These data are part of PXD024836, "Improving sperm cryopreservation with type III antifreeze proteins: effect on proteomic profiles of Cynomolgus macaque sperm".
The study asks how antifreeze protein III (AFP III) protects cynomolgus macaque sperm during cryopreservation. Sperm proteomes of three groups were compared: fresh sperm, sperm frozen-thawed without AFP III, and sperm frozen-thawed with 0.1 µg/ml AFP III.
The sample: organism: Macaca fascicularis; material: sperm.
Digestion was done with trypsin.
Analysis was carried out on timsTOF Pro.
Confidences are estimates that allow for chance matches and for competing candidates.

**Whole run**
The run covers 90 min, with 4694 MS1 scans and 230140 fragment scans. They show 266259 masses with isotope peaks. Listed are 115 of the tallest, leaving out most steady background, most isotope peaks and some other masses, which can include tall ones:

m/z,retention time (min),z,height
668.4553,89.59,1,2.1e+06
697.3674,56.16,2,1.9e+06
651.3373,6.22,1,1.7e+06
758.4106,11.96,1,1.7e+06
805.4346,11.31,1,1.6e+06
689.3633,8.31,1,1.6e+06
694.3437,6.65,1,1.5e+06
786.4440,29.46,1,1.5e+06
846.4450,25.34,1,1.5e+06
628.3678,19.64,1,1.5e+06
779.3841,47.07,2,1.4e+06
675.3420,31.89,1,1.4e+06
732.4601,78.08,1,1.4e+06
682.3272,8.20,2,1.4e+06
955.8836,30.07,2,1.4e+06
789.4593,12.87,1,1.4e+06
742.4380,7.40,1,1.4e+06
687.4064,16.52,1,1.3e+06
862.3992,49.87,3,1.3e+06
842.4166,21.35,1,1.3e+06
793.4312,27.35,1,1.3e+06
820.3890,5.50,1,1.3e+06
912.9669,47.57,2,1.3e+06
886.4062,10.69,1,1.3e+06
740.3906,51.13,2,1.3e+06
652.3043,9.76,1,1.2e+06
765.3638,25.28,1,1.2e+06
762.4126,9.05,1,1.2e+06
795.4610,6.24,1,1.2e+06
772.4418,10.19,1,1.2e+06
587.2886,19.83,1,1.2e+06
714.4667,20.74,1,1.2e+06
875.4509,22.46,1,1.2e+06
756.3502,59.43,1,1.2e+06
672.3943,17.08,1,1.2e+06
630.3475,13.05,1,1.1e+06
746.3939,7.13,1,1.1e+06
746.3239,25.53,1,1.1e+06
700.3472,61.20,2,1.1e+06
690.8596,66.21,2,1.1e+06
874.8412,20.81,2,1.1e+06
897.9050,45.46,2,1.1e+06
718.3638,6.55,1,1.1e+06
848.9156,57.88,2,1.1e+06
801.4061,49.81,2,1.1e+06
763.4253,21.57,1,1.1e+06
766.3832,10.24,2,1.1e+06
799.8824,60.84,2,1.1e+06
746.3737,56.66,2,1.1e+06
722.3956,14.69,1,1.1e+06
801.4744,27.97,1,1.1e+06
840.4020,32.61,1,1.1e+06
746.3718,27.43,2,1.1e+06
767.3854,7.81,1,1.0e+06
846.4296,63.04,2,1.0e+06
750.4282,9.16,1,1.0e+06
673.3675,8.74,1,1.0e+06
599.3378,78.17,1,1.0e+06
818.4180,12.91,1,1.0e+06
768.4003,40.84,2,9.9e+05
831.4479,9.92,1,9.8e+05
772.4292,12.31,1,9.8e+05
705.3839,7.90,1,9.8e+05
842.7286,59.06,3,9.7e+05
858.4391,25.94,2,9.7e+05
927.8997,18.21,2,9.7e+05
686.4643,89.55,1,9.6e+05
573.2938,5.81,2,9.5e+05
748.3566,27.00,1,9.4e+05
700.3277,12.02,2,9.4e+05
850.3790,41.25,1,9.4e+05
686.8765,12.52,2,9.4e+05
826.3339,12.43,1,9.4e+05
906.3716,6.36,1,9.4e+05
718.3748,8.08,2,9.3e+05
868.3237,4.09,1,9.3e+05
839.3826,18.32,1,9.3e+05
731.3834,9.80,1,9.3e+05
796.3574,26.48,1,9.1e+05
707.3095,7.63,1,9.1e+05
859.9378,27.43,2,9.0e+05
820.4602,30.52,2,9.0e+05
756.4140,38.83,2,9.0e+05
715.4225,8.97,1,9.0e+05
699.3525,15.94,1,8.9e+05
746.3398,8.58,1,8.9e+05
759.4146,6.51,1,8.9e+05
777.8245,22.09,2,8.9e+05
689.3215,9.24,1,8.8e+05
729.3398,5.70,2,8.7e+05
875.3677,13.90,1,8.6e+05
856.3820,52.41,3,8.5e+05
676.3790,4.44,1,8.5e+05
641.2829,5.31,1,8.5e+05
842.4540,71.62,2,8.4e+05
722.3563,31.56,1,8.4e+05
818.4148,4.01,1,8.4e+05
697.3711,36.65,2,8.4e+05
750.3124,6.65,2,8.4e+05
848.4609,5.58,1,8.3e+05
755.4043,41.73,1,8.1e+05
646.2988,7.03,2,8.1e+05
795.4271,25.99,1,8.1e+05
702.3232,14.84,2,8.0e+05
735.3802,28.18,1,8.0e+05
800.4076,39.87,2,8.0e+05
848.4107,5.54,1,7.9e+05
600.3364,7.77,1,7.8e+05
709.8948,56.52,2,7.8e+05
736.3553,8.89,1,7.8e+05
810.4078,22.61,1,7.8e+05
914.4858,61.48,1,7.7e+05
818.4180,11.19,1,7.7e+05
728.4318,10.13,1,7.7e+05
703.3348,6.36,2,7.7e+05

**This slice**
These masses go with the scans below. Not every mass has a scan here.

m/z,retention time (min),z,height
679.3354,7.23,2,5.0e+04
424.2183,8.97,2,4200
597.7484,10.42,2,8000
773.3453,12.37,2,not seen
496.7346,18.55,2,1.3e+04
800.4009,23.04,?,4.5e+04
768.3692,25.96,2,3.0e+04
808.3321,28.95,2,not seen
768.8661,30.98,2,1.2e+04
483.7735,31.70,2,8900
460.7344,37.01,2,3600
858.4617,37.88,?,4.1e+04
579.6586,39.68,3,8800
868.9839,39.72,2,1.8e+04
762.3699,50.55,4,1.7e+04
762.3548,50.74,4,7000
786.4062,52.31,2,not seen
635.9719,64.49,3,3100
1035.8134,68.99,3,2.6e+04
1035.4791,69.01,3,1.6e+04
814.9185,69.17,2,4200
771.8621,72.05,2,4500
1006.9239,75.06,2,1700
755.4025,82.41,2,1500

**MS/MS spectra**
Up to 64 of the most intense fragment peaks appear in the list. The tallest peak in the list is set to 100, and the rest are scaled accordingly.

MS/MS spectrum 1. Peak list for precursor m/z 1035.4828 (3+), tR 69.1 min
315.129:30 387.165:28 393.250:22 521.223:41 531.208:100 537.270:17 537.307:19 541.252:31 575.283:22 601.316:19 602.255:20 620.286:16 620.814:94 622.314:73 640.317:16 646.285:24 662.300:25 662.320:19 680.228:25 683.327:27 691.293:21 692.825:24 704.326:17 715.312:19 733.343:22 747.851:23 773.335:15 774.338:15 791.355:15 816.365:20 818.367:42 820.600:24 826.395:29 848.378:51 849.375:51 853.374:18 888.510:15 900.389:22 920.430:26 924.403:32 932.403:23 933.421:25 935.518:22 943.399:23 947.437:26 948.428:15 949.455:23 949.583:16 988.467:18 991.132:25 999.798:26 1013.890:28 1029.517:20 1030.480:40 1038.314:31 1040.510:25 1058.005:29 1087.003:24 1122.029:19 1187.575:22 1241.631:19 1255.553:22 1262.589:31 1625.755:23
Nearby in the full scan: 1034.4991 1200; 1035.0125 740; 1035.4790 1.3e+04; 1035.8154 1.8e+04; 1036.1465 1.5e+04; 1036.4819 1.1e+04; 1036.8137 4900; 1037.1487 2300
Assignment: DAQSFLEAAGTTNFPANEPPVVPDESC(cam)LK
Reliability: good
Peak assignments: b3 at 315.129, internal PPVV at 393.250, y11++ at 620.814, b6 at 662.320, y13-H2O++ at 733.343, b7-H2O at 773.335, b7-NH3 at 774.338, b7 at 791.355, y15++ at 826.395, y7 at 848.378, y7 M+1 at 849.375, b9 at 933.421, y8 at 947.437, y17-NH3++ at 948.428, y19++ at 1058.005, y21++ at 1122.029

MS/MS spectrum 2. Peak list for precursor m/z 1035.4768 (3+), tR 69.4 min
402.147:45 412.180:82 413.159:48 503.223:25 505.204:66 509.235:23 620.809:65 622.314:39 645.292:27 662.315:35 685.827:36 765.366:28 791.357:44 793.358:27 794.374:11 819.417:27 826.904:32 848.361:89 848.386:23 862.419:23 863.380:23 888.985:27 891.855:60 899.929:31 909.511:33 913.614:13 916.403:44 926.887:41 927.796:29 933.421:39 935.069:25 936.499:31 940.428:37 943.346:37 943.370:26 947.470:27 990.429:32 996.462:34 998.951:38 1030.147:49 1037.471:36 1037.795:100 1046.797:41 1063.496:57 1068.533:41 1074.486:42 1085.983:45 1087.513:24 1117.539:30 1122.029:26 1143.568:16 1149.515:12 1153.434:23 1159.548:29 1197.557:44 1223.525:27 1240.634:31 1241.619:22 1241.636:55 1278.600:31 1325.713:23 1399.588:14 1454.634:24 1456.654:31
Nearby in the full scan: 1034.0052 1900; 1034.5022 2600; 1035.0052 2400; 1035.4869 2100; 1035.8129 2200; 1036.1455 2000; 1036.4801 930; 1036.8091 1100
The same precursor as scan 1 and at about the same time. The peaks in common include that scan's b6, b7, b9, y7, y11++ and y21++.
Assignment: DAQSFLEAAGTTNFPANEPPVVPDESC(cam)LK
Reliability: good
Peak assignments: internal PANE at 412.180, internal PANEP at 509.235, y11++ at 620.809, b6-NH3 at 645.292, b6 at 662.315, b7 at 791.357, y7 at 848.386, y16++ at 899.929, b9-NH3 at 916.403, b9 at 933.421, y18-NH3++ at 998.951, b11-NH3 at 1074.486, y21++ at 1122.029, y10 at 1143.568, y11 at 1240.634, y24++ at 1278.600

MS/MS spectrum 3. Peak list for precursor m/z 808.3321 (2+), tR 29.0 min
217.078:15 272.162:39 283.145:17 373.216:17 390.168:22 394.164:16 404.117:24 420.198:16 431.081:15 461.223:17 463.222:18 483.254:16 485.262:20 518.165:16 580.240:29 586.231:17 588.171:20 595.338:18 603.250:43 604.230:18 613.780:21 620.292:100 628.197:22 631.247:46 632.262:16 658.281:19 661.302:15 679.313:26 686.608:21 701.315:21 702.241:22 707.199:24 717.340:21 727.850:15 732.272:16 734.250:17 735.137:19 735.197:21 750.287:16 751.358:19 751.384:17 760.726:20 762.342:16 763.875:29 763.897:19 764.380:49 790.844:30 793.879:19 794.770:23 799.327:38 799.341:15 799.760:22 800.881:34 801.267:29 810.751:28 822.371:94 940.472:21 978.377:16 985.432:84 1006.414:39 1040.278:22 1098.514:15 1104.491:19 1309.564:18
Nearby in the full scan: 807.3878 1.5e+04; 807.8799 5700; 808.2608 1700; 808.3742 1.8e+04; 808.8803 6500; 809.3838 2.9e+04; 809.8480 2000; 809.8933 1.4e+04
Assignment: C(cam)ENNLYAMGTSAER
Reliability: tentative
Peak assignments: b3 at 404.117, b4 at 518.165, a5 at 603.250, y6 at 620.292, b5 at 631.247, p-H2O++ at 799.341, y8 at 822.371, b8-H2O at 978.377, y9 at 985.432, y10 at 1098.514, y12-NH3 at 1309.564

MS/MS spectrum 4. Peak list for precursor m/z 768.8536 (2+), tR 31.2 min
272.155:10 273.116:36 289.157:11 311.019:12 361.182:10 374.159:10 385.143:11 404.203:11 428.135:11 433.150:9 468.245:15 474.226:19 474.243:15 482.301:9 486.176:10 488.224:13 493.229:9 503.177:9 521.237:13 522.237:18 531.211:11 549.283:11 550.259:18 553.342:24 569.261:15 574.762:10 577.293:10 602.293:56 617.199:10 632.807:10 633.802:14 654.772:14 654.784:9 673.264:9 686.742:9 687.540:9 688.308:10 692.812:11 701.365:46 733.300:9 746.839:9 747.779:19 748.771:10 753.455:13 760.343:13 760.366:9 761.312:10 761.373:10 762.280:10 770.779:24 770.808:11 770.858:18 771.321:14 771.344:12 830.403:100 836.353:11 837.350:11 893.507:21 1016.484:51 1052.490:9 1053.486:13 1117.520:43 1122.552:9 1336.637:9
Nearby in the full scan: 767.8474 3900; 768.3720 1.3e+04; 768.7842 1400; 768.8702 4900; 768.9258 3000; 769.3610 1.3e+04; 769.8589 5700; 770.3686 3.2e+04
Assignment: NSAFTWEVQANNR
Reliability: firm
Peak assignments: b3 at 273.116, y2 at 289.157, y4 at 474.243, b5 at 521.237, y9-H2O++ at 550.259, y5 at 602.293, y10++ at 632.807, y6 at 701.365, p-NH3++ at 760.343, y7 at 830.403, b7 at 836.353, b7 M+1 at 837.350, y8 at 1016.484, y9 at 1117.520

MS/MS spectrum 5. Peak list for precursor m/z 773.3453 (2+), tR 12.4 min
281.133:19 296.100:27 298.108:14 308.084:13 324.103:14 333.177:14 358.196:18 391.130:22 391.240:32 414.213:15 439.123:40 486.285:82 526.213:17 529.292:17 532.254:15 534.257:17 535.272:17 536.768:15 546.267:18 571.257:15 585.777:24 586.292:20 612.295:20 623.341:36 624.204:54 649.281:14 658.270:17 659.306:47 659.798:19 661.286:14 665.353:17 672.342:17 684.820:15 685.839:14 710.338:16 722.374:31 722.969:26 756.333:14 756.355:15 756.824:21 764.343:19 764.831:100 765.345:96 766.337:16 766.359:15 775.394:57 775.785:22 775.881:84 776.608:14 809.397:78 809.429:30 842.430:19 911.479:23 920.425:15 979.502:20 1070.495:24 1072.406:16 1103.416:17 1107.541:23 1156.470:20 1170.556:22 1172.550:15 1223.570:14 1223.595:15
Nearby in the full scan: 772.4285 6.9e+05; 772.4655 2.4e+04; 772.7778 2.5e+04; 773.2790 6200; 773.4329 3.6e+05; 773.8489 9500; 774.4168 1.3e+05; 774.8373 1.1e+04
Assignment: C(cam)YDQGISGHHLMK
Reliability: firm
Peak assignments: a2 at 296.100, b2 at 324.103, y3 at 391.240, b3 at 439.123, b5 at 624.204, y5 at 665.353, y12-NH3++ at 684.820, y6 at 722.374, p-H2O++ at 764.343, p-NH3++ at 764.831, y7 at 809.397, y9 at 979.502

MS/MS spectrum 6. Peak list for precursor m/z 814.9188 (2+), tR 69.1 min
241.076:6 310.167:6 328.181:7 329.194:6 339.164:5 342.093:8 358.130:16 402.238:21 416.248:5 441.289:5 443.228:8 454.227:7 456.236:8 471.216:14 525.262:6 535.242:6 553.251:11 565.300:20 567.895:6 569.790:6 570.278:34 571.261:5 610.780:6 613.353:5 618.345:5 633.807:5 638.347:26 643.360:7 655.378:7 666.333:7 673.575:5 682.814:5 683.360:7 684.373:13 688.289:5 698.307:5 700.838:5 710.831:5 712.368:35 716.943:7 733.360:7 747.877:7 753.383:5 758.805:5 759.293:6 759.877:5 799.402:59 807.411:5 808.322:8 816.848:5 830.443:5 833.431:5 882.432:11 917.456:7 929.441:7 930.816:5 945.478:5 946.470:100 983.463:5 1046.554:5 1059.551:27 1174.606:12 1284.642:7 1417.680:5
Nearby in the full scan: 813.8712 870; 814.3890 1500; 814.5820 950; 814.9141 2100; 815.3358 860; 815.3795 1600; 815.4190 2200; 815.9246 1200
Assignment: LVDQNIFSFYLNR
Reliability: firm
Peak assignments: b3-H2O at 310.167, b3 at 328.181, internal DQN at 358.130, y3 at 402.238, b4 at 456.236, internal DQNI at 471.216, b5-NH3 at 553.251, y4 at 565.300, b5 at 570.278, b6-NH3 at 666.333, b6 at 683.360, y5 at 712.368, y6 at 799.402, b7 at 830.443, b8 at 917.456, y7-NH3 at 929.441, y7 at 946.470, y8 at 1059.551

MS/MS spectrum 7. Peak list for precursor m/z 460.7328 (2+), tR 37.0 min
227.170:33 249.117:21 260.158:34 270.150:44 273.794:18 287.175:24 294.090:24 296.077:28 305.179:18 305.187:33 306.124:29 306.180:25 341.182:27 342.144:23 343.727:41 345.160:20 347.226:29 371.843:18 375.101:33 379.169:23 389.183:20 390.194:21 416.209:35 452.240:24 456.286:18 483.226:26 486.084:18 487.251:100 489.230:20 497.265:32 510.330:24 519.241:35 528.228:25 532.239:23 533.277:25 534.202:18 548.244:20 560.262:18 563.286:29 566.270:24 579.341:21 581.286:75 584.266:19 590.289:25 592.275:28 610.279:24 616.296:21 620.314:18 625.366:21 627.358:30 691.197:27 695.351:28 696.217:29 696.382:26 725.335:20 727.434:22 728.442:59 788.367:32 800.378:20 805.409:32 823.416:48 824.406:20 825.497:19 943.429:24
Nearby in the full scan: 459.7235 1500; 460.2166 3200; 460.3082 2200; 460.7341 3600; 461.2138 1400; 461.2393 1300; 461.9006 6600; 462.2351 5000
Assignment: PELFETGK
Reliability: good
Peak assignments: y3-H2O at 287.175, y3 at 305.179, y4-H2O at 416.209, b4 at 487.251, internal ELFE at 519.241, y5-H2O at 563.286, y5 at 581.286, b5 at 616.296, y7-H2O at 805.409, y7 at 823.416

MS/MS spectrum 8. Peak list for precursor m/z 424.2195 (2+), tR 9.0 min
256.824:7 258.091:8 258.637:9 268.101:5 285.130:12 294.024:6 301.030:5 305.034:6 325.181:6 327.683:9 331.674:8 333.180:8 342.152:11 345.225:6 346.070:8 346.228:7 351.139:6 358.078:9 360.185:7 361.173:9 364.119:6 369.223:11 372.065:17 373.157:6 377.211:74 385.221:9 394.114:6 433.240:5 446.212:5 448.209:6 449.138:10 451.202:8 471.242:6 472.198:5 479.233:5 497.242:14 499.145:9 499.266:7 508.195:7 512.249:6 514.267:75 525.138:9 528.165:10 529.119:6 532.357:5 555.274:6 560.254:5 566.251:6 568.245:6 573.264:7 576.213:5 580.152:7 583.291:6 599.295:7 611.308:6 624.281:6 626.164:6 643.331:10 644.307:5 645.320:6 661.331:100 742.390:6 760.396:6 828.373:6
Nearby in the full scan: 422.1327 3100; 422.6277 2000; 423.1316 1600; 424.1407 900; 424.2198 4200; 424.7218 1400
Assignment: no peptide assigned

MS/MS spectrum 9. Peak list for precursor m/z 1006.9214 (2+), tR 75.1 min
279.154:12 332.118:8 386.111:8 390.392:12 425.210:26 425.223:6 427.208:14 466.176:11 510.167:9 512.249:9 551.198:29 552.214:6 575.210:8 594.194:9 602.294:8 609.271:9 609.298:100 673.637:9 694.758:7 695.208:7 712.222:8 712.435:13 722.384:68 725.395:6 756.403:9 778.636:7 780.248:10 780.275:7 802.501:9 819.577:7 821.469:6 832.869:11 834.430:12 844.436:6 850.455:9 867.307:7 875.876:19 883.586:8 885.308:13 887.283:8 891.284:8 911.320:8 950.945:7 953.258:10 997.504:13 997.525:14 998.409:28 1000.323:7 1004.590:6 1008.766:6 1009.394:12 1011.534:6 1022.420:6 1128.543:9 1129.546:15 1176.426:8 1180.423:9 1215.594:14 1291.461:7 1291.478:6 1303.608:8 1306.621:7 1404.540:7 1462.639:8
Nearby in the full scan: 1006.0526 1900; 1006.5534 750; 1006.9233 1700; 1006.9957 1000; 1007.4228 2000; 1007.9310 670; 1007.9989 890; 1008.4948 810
Assignment: DFSNSC(cam)SSMFQLPSFMK
Reliability: firm
Peak assignments: b3-H2O at 332.118, y3 at 425.223, y4 at 512.249, b5 at 551.198, y5 at 609.298, y6 at 722.384, b7-H2O at 780.275, y7 at 850.455, b8-H2O at 867.307, y15++ at 875.876, b8 at 885.308, y8 at 997.525, p-NH3++ at 998.409, y9 at 1128.543, y10 at 1215.594, b11 at 1291.478, b12 at 1404.540, y12 at 1462.639

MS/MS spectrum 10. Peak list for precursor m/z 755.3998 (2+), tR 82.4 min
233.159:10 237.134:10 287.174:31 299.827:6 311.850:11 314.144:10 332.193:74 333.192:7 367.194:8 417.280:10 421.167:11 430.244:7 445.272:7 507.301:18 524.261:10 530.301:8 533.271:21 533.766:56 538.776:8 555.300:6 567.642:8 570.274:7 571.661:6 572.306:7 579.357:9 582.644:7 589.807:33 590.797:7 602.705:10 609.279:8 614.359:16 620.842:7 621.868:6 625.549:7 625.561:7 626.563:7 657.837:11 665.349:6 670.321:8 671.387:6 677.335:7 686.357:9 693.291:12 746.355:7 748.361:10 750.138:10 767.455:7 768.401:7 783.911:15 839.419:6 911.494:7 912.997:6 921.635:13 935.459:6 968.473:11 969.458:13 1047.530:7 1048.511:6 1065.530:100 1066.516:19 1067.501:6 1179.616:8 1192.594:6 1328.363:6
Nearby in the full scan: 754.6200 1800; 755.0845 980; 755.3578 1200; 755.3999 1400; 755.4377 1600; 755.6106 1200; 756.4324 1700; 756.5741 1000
Assignment: LAFLPEAFDFIAR
Reliability: fair
Peak assignments: b3 at 332.193, a4 at 417.280, b4 at 445.272, y9-H2O++ at 524.261, y9++ at 533.271, y10++ at 589.807, b6 at 671.387, y6 at 768.401, y7 at 839.419, y8 at 968.473, y9-H2O at 1047.530, y9-NH3 at 1048.511, y9 at 1065.530

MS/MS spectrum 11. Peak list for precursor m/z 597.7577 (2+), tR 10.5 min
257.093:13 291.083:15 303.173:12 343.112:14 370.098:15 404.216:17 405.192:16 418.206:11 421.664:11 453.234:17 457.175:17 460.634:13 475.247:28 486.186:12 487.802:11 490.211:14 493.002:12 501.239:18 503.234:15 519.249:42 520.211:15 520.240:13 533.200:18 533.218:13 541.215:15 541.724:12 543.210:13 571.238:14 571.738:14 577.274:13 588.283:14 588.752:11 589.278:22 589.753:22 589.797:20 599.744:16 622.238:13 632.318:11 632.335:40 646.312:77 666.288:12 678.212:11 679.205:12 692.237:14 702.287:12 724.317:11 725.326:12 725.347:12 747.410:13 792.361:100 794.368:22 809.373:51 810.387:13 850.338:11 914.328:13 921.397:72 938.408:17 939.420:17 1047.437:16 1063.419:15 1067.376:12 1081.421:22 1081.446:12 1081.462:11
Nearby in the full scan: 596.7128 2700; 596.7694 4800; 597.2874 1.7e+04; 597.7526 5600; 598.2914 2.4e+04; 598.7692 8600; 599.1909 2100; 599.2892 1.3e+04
Assignment: LC(cam)EC(cam)LDTQR
Reliability: firm
Peak assignments: y2 at 303.173, y3 at 404.216, y4-H2O at 501.239, y4 at 519.249, y8++ at 541.215, p-H2O++ at 588.752, y5 at 632.335, y6 at 792.361, y7 at 921.397, y8-H2O at 1063.419, y8 at 1081.446

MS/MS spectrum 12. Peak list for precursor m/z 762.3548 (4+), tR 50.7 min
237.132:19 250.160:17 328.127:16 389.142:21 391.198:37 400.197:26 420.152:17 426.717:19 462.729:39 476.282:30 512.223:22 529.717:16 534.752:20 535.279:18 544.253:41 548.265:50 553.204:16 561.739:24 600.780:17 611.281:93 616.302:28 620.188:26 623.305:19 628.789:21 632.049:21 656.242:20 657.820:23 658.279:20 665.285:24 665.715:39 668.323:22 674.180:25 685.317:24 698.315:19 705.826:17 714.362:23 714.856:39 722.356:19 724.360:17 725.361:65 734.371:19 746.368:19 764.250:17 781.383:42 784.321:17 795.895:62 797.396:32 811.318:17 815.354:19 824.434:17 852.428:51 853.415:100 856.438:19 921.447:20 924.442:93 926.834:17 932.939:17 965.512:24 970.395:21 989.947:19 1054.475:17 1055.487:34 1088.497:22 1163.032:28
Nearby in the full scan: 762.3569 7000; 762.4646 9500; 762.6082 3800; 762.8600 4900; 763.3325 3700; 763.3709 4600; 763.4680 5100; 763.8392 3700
Assignment: VHYPNIGASEDC(cam)LYLNIYAPAHADAGSK
Reliability: firm
Peak assignments: b2 at 237.132, internal DC(cam)L at 389.142, b7++ at 391.198, b3 at 400.197, b8++ at 426.717, y10++ at 462.729, internal HYPN at 512.223, b10++ at 534.752, y11++ at 544.253, y6 at 548.265, b5 at 611.281, y13++ at 657.820, y7 at 685.317, y14++ at 714.362, b6 at 724.360, b7 at 781.383, y15++ at 795.895, a8 at 824.434, b8 at 852.428, y9 at 853.415, b9-H2O at 921.447, y10 at 924.442, y18++ at 989.947, y19++ at 1054.475, b19-H2O++ at 1088.497

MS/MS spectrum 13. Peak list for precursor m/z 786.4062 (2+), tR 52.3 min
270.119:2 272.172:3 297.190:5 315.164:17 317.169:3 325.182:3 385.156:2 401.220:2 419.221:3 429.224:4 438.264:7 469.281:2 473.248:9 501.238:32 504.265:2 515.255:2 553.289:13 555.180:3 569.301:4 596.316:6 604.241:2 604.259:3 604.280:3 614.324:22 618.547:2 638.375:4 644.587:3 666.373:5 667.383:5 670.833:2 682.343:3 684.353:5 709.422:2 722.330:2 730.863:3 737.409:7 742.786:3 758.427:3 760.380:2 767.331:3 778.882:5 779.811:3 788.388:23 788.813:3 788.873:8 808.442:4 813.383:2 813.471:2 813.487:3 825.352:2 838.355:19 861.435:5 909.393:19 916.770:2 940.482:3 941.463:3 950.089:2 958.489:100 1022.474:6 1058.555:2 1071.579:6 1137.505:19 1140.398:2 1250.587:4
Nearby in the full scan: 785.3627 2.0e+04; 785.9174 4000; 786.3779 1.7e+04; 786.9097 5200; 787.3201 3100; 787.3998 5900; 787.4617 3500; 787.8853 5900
Assignment: SVQWIPGPEFQGVK
Reliability: good
Peak assignments: b3 at 315.164, a4 at 473.248, b4 at 501.238, b5-H2O at 596.316, b5 at 614.324, y12-H2O++ at 684.353, y8 at 861.435, y9-H2O at 940.482, y9-NH3 at 941.463, y9 at 958.489, y10 at 1071.579

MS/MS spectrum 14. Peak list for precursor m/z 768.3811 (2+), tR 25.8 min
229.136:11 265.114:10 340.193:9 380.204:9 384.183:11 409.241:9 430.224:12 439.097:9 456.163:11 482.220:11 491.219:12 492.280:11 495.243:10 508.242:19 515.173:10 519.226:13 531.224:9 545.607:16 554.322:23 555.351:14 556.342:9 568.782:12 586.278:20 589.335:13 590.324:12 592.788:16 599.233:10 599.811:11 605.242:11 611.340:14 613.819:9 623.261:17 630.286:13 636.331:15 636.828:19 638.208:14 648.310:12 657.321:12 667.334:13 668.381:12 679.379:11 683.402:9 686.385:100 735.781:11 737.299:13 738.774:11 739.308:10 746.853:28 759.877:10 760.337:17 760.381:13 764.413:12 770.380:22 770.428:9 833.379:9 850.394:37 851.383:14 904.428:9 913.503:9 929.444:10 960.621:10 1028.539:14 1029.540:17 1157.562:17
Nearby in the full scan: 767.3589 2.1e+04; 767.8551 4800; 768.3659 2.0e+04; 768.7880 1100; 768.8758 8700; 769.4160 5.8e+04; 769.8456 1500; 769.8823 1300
Assignment: TYDKDNIPPLTMK
Reliability: firm
Peak assignments: b2 at 265.114, internal PPLT at 409.241, b4-NH3 at 491.219, y4 at 492.280, b4 at 508.242, y5 at 589.335, b5-H2O at 605.242, b5 at 623.261, y11++ at 636.331, y11++ M+1 at 636.828, y6-H2O at 668.381, y6 at 686.385, b6 at 737.299, p-NH3++ at 759.877, p-NH3++ M+1 at 760.381, b7-NH3 at 833.379, b7 at 850.394, y8 at 913.503, b8-H2O at 929.444, y9 at 1028.539, y9 M+1 at 1029.540, b10 at 1157.562

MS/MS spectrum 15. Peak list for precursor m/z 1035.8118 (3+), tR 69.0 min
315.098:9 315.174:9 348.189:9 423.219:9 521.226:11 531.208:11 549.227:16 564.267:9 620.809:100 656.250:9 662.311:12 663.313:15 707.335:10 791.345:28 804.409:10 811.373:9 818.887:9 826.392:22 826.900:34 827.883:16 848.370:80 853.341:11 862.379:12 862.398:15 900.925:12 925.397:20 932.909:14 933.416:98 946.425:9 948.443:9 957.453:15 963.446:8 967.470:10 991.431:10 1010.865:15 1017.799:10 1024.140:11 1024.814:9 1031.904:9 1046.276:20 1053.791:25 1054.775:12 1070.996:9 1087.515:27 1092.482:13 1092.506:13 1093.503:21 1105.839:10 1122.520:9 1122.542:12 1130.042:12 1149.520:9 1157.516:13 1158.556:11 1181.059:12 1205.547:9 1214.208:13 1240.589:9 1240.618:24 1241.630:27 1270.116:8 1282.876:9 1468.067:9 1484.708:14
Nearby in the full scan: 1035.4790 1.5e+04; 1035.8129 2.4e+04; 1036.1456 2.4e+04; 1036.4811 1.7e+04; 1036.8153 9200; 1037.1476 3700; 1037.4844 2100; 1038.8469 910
Assignment: DAQSFLEAAGTTNFPANEPPVVPDESC(cam)LK with an M+1 precursor
Reliability: tentative
Also possible: DAQSFLEAAGTTNFPAN(deam)EPPVVPDESC(cam)LK - speculative
The extra dalton could be deamidation or an isotope peak.
Peak assignments (top candidate): internal SFL at 348.189, internal EPPV at 423.219, a5 at 521.226, b5-H2O at 531.208, b5 at 549.227, y11++ at 620.809, b6 at 662.311, b6 M+1 at 663.313, b7 at 791.345, y15++ at 826.392, y15++ M+1 at 826.900, y7 at 848.370, b8 at 862.398, b9 at 933.416, y17-NH3++ at 948.443, y11 at 1240.618, y11 M+1 at 1241.630, y24-NH3++ at 1270.116

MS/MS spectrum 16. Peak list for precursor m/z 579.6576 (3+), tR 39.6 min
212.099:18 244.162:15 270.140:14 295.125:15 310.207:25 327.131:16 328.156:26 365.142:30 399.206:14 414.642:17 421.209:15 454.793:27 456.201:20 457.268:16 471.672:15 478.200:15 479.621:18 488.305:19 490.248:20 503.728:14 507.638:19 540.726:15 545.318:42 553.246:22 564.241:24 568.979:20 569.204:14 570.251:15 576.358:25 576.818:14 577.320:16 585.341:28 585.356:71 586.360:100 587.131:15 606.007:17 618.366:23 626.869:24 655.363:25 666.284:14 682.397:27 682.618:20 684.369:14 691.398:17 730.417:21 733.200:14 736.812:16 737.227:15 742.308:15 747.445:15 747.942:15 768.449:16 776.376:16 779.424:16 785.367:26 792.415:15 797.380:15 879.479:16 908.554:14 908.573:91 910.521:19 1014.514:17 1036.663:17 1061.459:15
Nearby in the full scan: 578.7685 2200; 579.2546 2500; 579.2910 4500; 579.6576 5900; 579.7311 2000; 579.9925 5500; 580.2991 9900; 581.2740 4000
Assignment: NELQTDKPIIPLVEK
Reliability: firm
Peak assignments: y8++ at 454.793, y4 at 488.305, y10++ at 576.358, b10++ at 576.818, b10++ M+1 at 577.320, y5 at 585.356, y11-NH3++ at 618.366, y11++ at 626.869, y12-NH3++ at 682.397, y13++ at 747.445, y13++ M+1 at 747.942, y8 at 908.573, y9 at 1036.663

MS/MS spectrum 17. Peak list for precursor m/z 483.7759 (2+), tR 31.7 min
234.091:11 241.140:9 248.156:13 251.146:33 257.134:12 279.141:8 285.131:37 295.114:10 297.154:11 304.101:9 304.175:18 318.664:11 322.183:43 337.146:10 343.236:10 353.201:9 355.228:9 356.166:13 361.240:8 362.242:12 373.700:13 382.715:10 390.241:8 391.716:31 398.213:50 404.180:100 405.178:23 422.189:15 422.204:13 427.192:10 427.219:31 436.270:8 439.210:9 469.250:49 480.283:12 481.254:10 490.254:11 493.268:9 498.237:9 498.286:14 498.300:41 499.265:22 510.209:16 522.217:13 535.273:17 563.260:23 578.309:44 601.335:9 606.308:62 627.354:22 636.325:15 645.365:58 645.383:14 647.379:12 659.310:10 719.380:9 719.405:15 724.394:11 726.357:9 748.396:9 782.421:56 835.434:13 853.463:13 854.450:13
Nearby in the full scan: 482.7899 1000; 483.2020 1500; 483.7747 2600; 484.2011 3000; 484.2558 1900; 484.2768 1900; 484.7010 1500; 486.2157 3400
Assignment: LAHFHLTK
Reliability: firm
Peak assignments: y4-NH3++ at 241.140, y2 at 248.156, b3-H2O at 304.175, b3 at 322.183, y3-H2O at 343.236, internal AHF at 356.166, y3 at 361.240, y6-H2O++ at 382.715, y6++ at 391.716, internal FHL at 398.213, internal HFH at 422.189, b4 at 469.250, y4-H2O at 480.283, y4 at 498.300, internal HFHL at 535.273, a5 at 578.309, b5 at 606.308, y5-H2O at 627.354, y5 at 645.365, b6 at 719.380, y6 at 782.421, y7-H2O at 835.434, y7 at 853.463

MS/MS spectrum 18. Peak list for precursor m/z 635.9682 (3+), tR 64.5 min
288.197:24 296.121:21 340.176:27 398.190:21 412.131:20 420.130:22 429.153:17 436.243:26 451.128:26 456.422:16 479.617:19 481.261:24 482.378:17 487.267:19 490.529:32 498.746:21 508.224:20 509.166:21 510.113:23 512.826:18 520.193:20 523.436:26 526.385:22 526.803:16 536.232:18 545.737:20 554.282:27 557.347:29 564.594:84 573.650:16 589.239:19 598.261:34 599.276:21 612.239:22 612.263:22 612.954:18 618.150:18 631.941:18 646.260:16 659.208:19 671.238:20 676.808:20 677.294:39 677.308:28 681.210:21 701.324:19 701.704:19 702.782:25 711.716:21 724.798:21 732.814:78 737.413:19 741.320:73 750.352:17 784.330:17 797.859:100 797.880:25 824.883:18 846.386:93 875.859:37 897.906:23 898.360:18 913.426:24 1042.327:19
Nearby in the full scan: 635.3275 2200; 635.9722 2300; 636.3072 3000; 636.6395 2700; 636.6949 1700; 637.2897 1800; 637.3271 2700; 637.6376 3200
Assignment: LTPLEAC(cam)AHSFFDELR
Reliability: good
Peak assignments: y2 at 288.197, y5++ at 340.176, y14+++ at 564.594, y11++ at 676.808, y11++ M+1 at 677.308, y12-NH3++ at 732.814, y12++ at 741.320, y13++ at 797.859, y14++ at 846.386, y7 at 913.426

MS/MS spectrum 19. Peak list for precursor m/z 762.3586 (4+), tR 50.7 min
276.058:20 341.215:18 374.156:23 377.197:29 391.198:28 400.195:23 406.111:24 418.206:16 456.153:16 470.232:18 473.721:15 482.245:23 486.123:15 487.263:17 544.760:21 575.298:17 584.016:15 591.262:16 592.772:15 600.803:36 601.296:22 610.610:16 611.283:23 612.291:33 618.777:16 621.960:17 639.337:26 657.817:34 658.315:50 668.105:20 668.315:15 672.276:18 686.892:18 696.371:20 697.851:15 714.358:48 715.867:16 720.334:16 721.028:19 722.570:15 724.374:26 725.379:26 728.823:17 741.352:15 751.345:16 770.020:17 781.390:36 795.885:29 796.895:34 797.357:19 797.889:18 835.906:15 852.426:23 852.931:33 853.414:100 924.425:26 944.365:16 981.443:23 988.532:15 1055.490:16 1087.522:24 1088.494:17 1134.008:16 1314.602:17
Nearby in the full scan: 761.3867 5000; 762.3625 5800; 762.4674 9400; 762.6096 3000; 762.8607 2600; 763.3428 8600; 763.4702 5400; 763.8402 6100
Same precursor as scan 12 and at about the same time. The peaks in common include that scan's b7, b7++, b8, y9, y10, y13++, y14++ and y15++.
Assignment: VHYPNIGASEDC(cam)LYLNIYAPAHADAGSK
Reliability: good
Peak assignments: internal LNI at 341.215, b7++ at 391.198, b3 at 400.195, b8-NH3++ at 418.206, b9++ at 470.232, y12++ at 600.803, b5 at 611.283, y17+++ at 621.960, y13++ at 657.817, y13++ M+1 at 658.315, b12++ at 672.276, a6 at 696.371, y14++ at 714.358, b6 at 724.374, b13++ at 728.823, b7 at 781.390, y15++ at 795.885, b8 at 852.426, y9 at 853.414, y10 at 924.425, y18-NH3++ at 981.443, y11 at 1087.522, b19-H2O++ at 1088.494, y13 at 1314.602

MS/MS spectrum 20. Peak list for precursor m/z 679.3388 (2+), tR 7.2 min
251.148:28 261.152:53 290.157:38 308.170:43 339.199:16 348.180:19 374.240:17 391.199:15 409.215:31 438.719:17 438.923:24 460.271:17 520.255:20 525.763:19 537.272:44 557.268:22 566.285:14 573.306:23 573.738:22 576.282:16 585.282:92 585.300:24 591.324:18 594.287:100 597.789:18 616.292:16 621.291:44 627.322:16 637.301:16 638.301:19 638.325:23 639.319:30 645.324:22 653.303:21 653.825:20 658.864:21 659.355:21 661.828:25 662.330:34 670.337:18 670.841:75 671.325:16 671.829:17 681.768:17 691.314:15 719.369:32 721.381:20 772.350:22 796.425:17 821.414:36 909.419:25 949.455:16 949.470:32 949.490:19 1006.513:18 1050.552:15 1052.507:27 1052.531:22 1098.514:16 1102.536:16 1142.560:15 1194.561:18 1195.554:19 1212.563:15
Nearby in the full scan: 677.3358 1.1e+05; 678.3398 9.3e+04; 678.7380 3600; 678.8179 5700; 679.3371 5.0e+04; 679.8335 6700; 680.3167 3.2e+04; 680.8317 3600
Assignment: GLHTQTVSC(cam)LNK
Reliability: firm
Peak assignments: internal LH at 251.148, y2 at 261.152, b3-H2O at 290.157, b3 at 308.170, y3 at 374.240, b4-H2O at 391.199, b4 at 409.215, b5-NH3 at 520.255, y9++ at 525.763, b5 at 537.272, y10-H2O++ at 585.282, y10++ at 594.287, b11-NH3++ at 597.789, y5 at 621.291, b6 at 638.325, p-H2O++ at 670.337, p-NH3++ at 670.841, b7-H2O at 719.369, y7 at 821.414, y8 at 949.470, b11-NH3 at 1194.561

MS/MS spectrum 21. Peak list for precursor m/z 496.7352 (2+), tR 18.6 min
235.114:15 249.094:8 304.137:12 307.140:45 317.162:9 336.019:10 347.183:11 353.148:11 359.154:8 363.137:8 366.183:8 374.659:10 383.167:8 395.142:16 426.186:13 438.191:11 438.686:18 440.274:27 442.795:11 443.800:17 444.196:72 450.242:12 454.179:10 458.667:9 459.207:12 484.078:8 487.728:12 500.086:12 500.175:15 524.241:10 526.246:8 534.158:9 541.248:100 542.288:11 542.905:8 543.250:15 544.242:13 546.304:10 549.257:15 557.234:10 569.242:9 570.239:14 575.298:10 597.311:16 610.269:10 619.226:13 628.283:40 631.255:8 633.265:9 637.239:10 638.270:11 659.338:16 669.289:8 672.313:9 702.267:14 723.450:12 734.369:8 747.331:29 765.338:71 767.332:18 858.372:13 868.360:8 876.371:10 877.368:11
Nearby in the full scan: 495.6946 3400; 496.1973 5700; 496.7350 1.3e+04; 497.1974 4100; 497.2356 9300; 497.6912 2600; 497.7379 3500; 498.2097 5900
Assignment: VQHSPHC(cam)K
Reliability: firm
Peak assignments: y2 at 307.140, b3-H2O at 347.183, y6-NH3++ at 374.659, y6++ at 383.167, y3-H2O at 426.186, y7-H2O++ at 438.191, y7-NH3++ at 438.686, y3 at 444.196, internal HSPH at 459.207, p-H2O++ at 487.728, y4 at 541.248, y5-H2O at 610.269, y5 at 628.283, y6-H2O at 747.331, y6 at 765.338, y7-NH3 at 876.371, y7-NH3 M+1 at 877.368

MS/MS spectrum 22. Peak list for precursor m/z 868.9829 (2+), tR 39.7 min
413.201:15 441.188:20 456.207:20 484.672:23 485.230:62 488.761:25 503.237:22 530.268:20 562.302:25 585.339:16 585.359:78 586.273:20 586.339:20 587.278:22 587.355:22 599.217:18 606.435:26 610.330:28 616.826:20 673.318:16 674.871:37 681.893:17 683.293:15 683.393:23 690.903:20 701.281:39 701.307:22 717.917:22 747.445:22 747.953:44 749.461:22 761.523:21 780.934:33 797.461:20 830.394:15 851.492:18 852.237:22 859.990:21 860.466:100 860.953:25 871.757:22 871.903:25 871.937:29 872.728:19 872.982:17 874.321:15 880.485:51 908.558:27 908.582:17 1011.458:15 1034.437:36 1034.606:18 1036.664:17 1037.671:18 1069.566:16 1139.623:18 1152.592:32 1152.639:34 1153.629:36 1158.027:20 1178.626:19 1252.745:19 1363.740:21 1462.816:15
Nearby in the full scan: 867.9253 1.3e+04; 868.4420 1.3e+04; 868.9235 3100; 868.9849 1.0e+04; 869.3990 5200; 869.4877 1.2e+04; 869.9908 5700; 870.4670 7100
Same neutral mass as scan 16, at another charge and at about the same time. Shared peaks include that scan's y5, y8, y9 and y13++.
Assignment: NELQTDKPIIPLVEK
Reliability: firm
Peak assignments: b4 at 485.230, y5 at 585.359, b5 at 586.273, b11-NH3++ at 616.826, b12++ at 681.893, b6-H2O at 683.293, y12++ at 690.903, b6 at 701.307, y13++ at 747.445, p-H2O++ at 859.990, p-NH3++ at 860.466, y8 at 908.582, y9 at 1036.664, y9 M+1 at 1037.671, b10 at 1152.639, y11 at 1252.745

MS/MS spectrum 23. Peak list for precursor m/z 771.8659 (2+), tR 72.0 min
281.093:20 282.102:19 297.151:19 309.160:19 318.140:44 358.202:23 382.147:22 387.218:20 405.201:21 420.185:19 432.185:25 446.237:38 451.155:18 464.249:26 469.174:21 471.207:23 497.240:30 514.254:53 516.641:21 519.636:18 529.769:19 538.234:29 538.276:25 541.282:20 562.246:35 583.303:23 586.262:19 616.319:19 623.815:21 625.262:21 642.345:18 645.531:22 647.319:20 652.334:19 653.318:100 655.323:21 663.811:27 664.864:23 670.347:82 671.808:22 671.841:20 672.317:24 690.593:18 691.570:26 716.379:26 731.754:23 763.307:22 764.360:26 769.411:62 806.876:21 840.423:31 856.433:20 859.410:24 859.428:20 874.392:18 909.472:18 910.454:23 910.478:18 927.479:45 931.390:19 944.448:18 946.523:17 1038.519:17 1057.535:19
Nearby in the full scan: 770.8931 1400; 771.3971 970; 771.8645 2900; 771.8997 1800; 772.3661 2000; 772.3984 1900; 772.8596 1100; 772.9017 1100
Assignment: LSNAQGVVSAFSTMM
Reliability: good
Peak assignments: y2 at 281.093, b3-H2O at 297.151, y3 at 382.147, y4-H2O at 451.155, y4 at 469.174, b5 at 514.254, b7-H2O at 652.334, b7-NH3 at 653.318, b7 at 670.347, b8 at 769.411, b9 at 856.433, b10-H2O at 909.472, b10-NH3 at 910.454, b10-H2O M+1 at 910.478, b10 at 927.479, b11-NH3 at 1057.535

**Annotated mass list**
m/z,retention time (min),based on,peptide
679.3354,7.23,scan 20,GLHTQTVSC(cam)LNK
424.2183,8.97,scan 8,unlabelled
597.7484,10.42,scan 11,LC(cam)EC(cam)LDTQR
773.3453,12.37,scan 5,C(cam)YDQGISGHHLMK
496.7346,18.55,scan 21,VQHSPHC(cam)K
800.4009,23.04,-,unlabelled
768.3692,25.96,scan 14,TYDKDNIPPLTMK
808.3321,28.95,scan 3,C(cam)ENNLYAMGTSAER (uncertain)
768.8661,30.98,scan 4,NSAFTWEVQANNR
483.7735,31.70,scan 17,LAHFHLTK
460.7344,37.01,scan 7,PELFETGK
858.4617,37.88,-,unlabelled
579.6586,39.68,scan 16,NELQTDKPIIPLVEK
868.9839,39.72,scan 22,NELQTDKPIIPLVEK
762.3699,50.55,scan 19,VHYPNIGASEDC(cam)LYLNIYAPAHADAGSK
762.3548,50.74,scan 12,VHYPNIGASEDC(cam)LYLNIYAPAHADAGSK
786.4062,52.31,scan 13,SVQWIPGPEFQGVK
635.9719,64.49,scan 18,LTPLEAC(cam)AHSFFDELR
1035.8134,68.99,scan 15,DAQSFLEAAGTTNFPANEPPVVPDESC(cam)LK with an M+1 precursor (uncertain)
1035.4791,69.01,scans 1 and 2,DAQSFLEAAGTTNFPANEPPVVPDESC(cam)LK
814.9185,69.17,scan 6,LVDQNIFSFYLNR
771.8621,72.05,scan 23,LSNAQGVVSAFSTMM
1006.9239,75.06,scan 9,DFSNSC(cam)SSMFQLPSFMK
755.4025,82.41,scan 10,LAFLPEAFDFIAR (uncertain)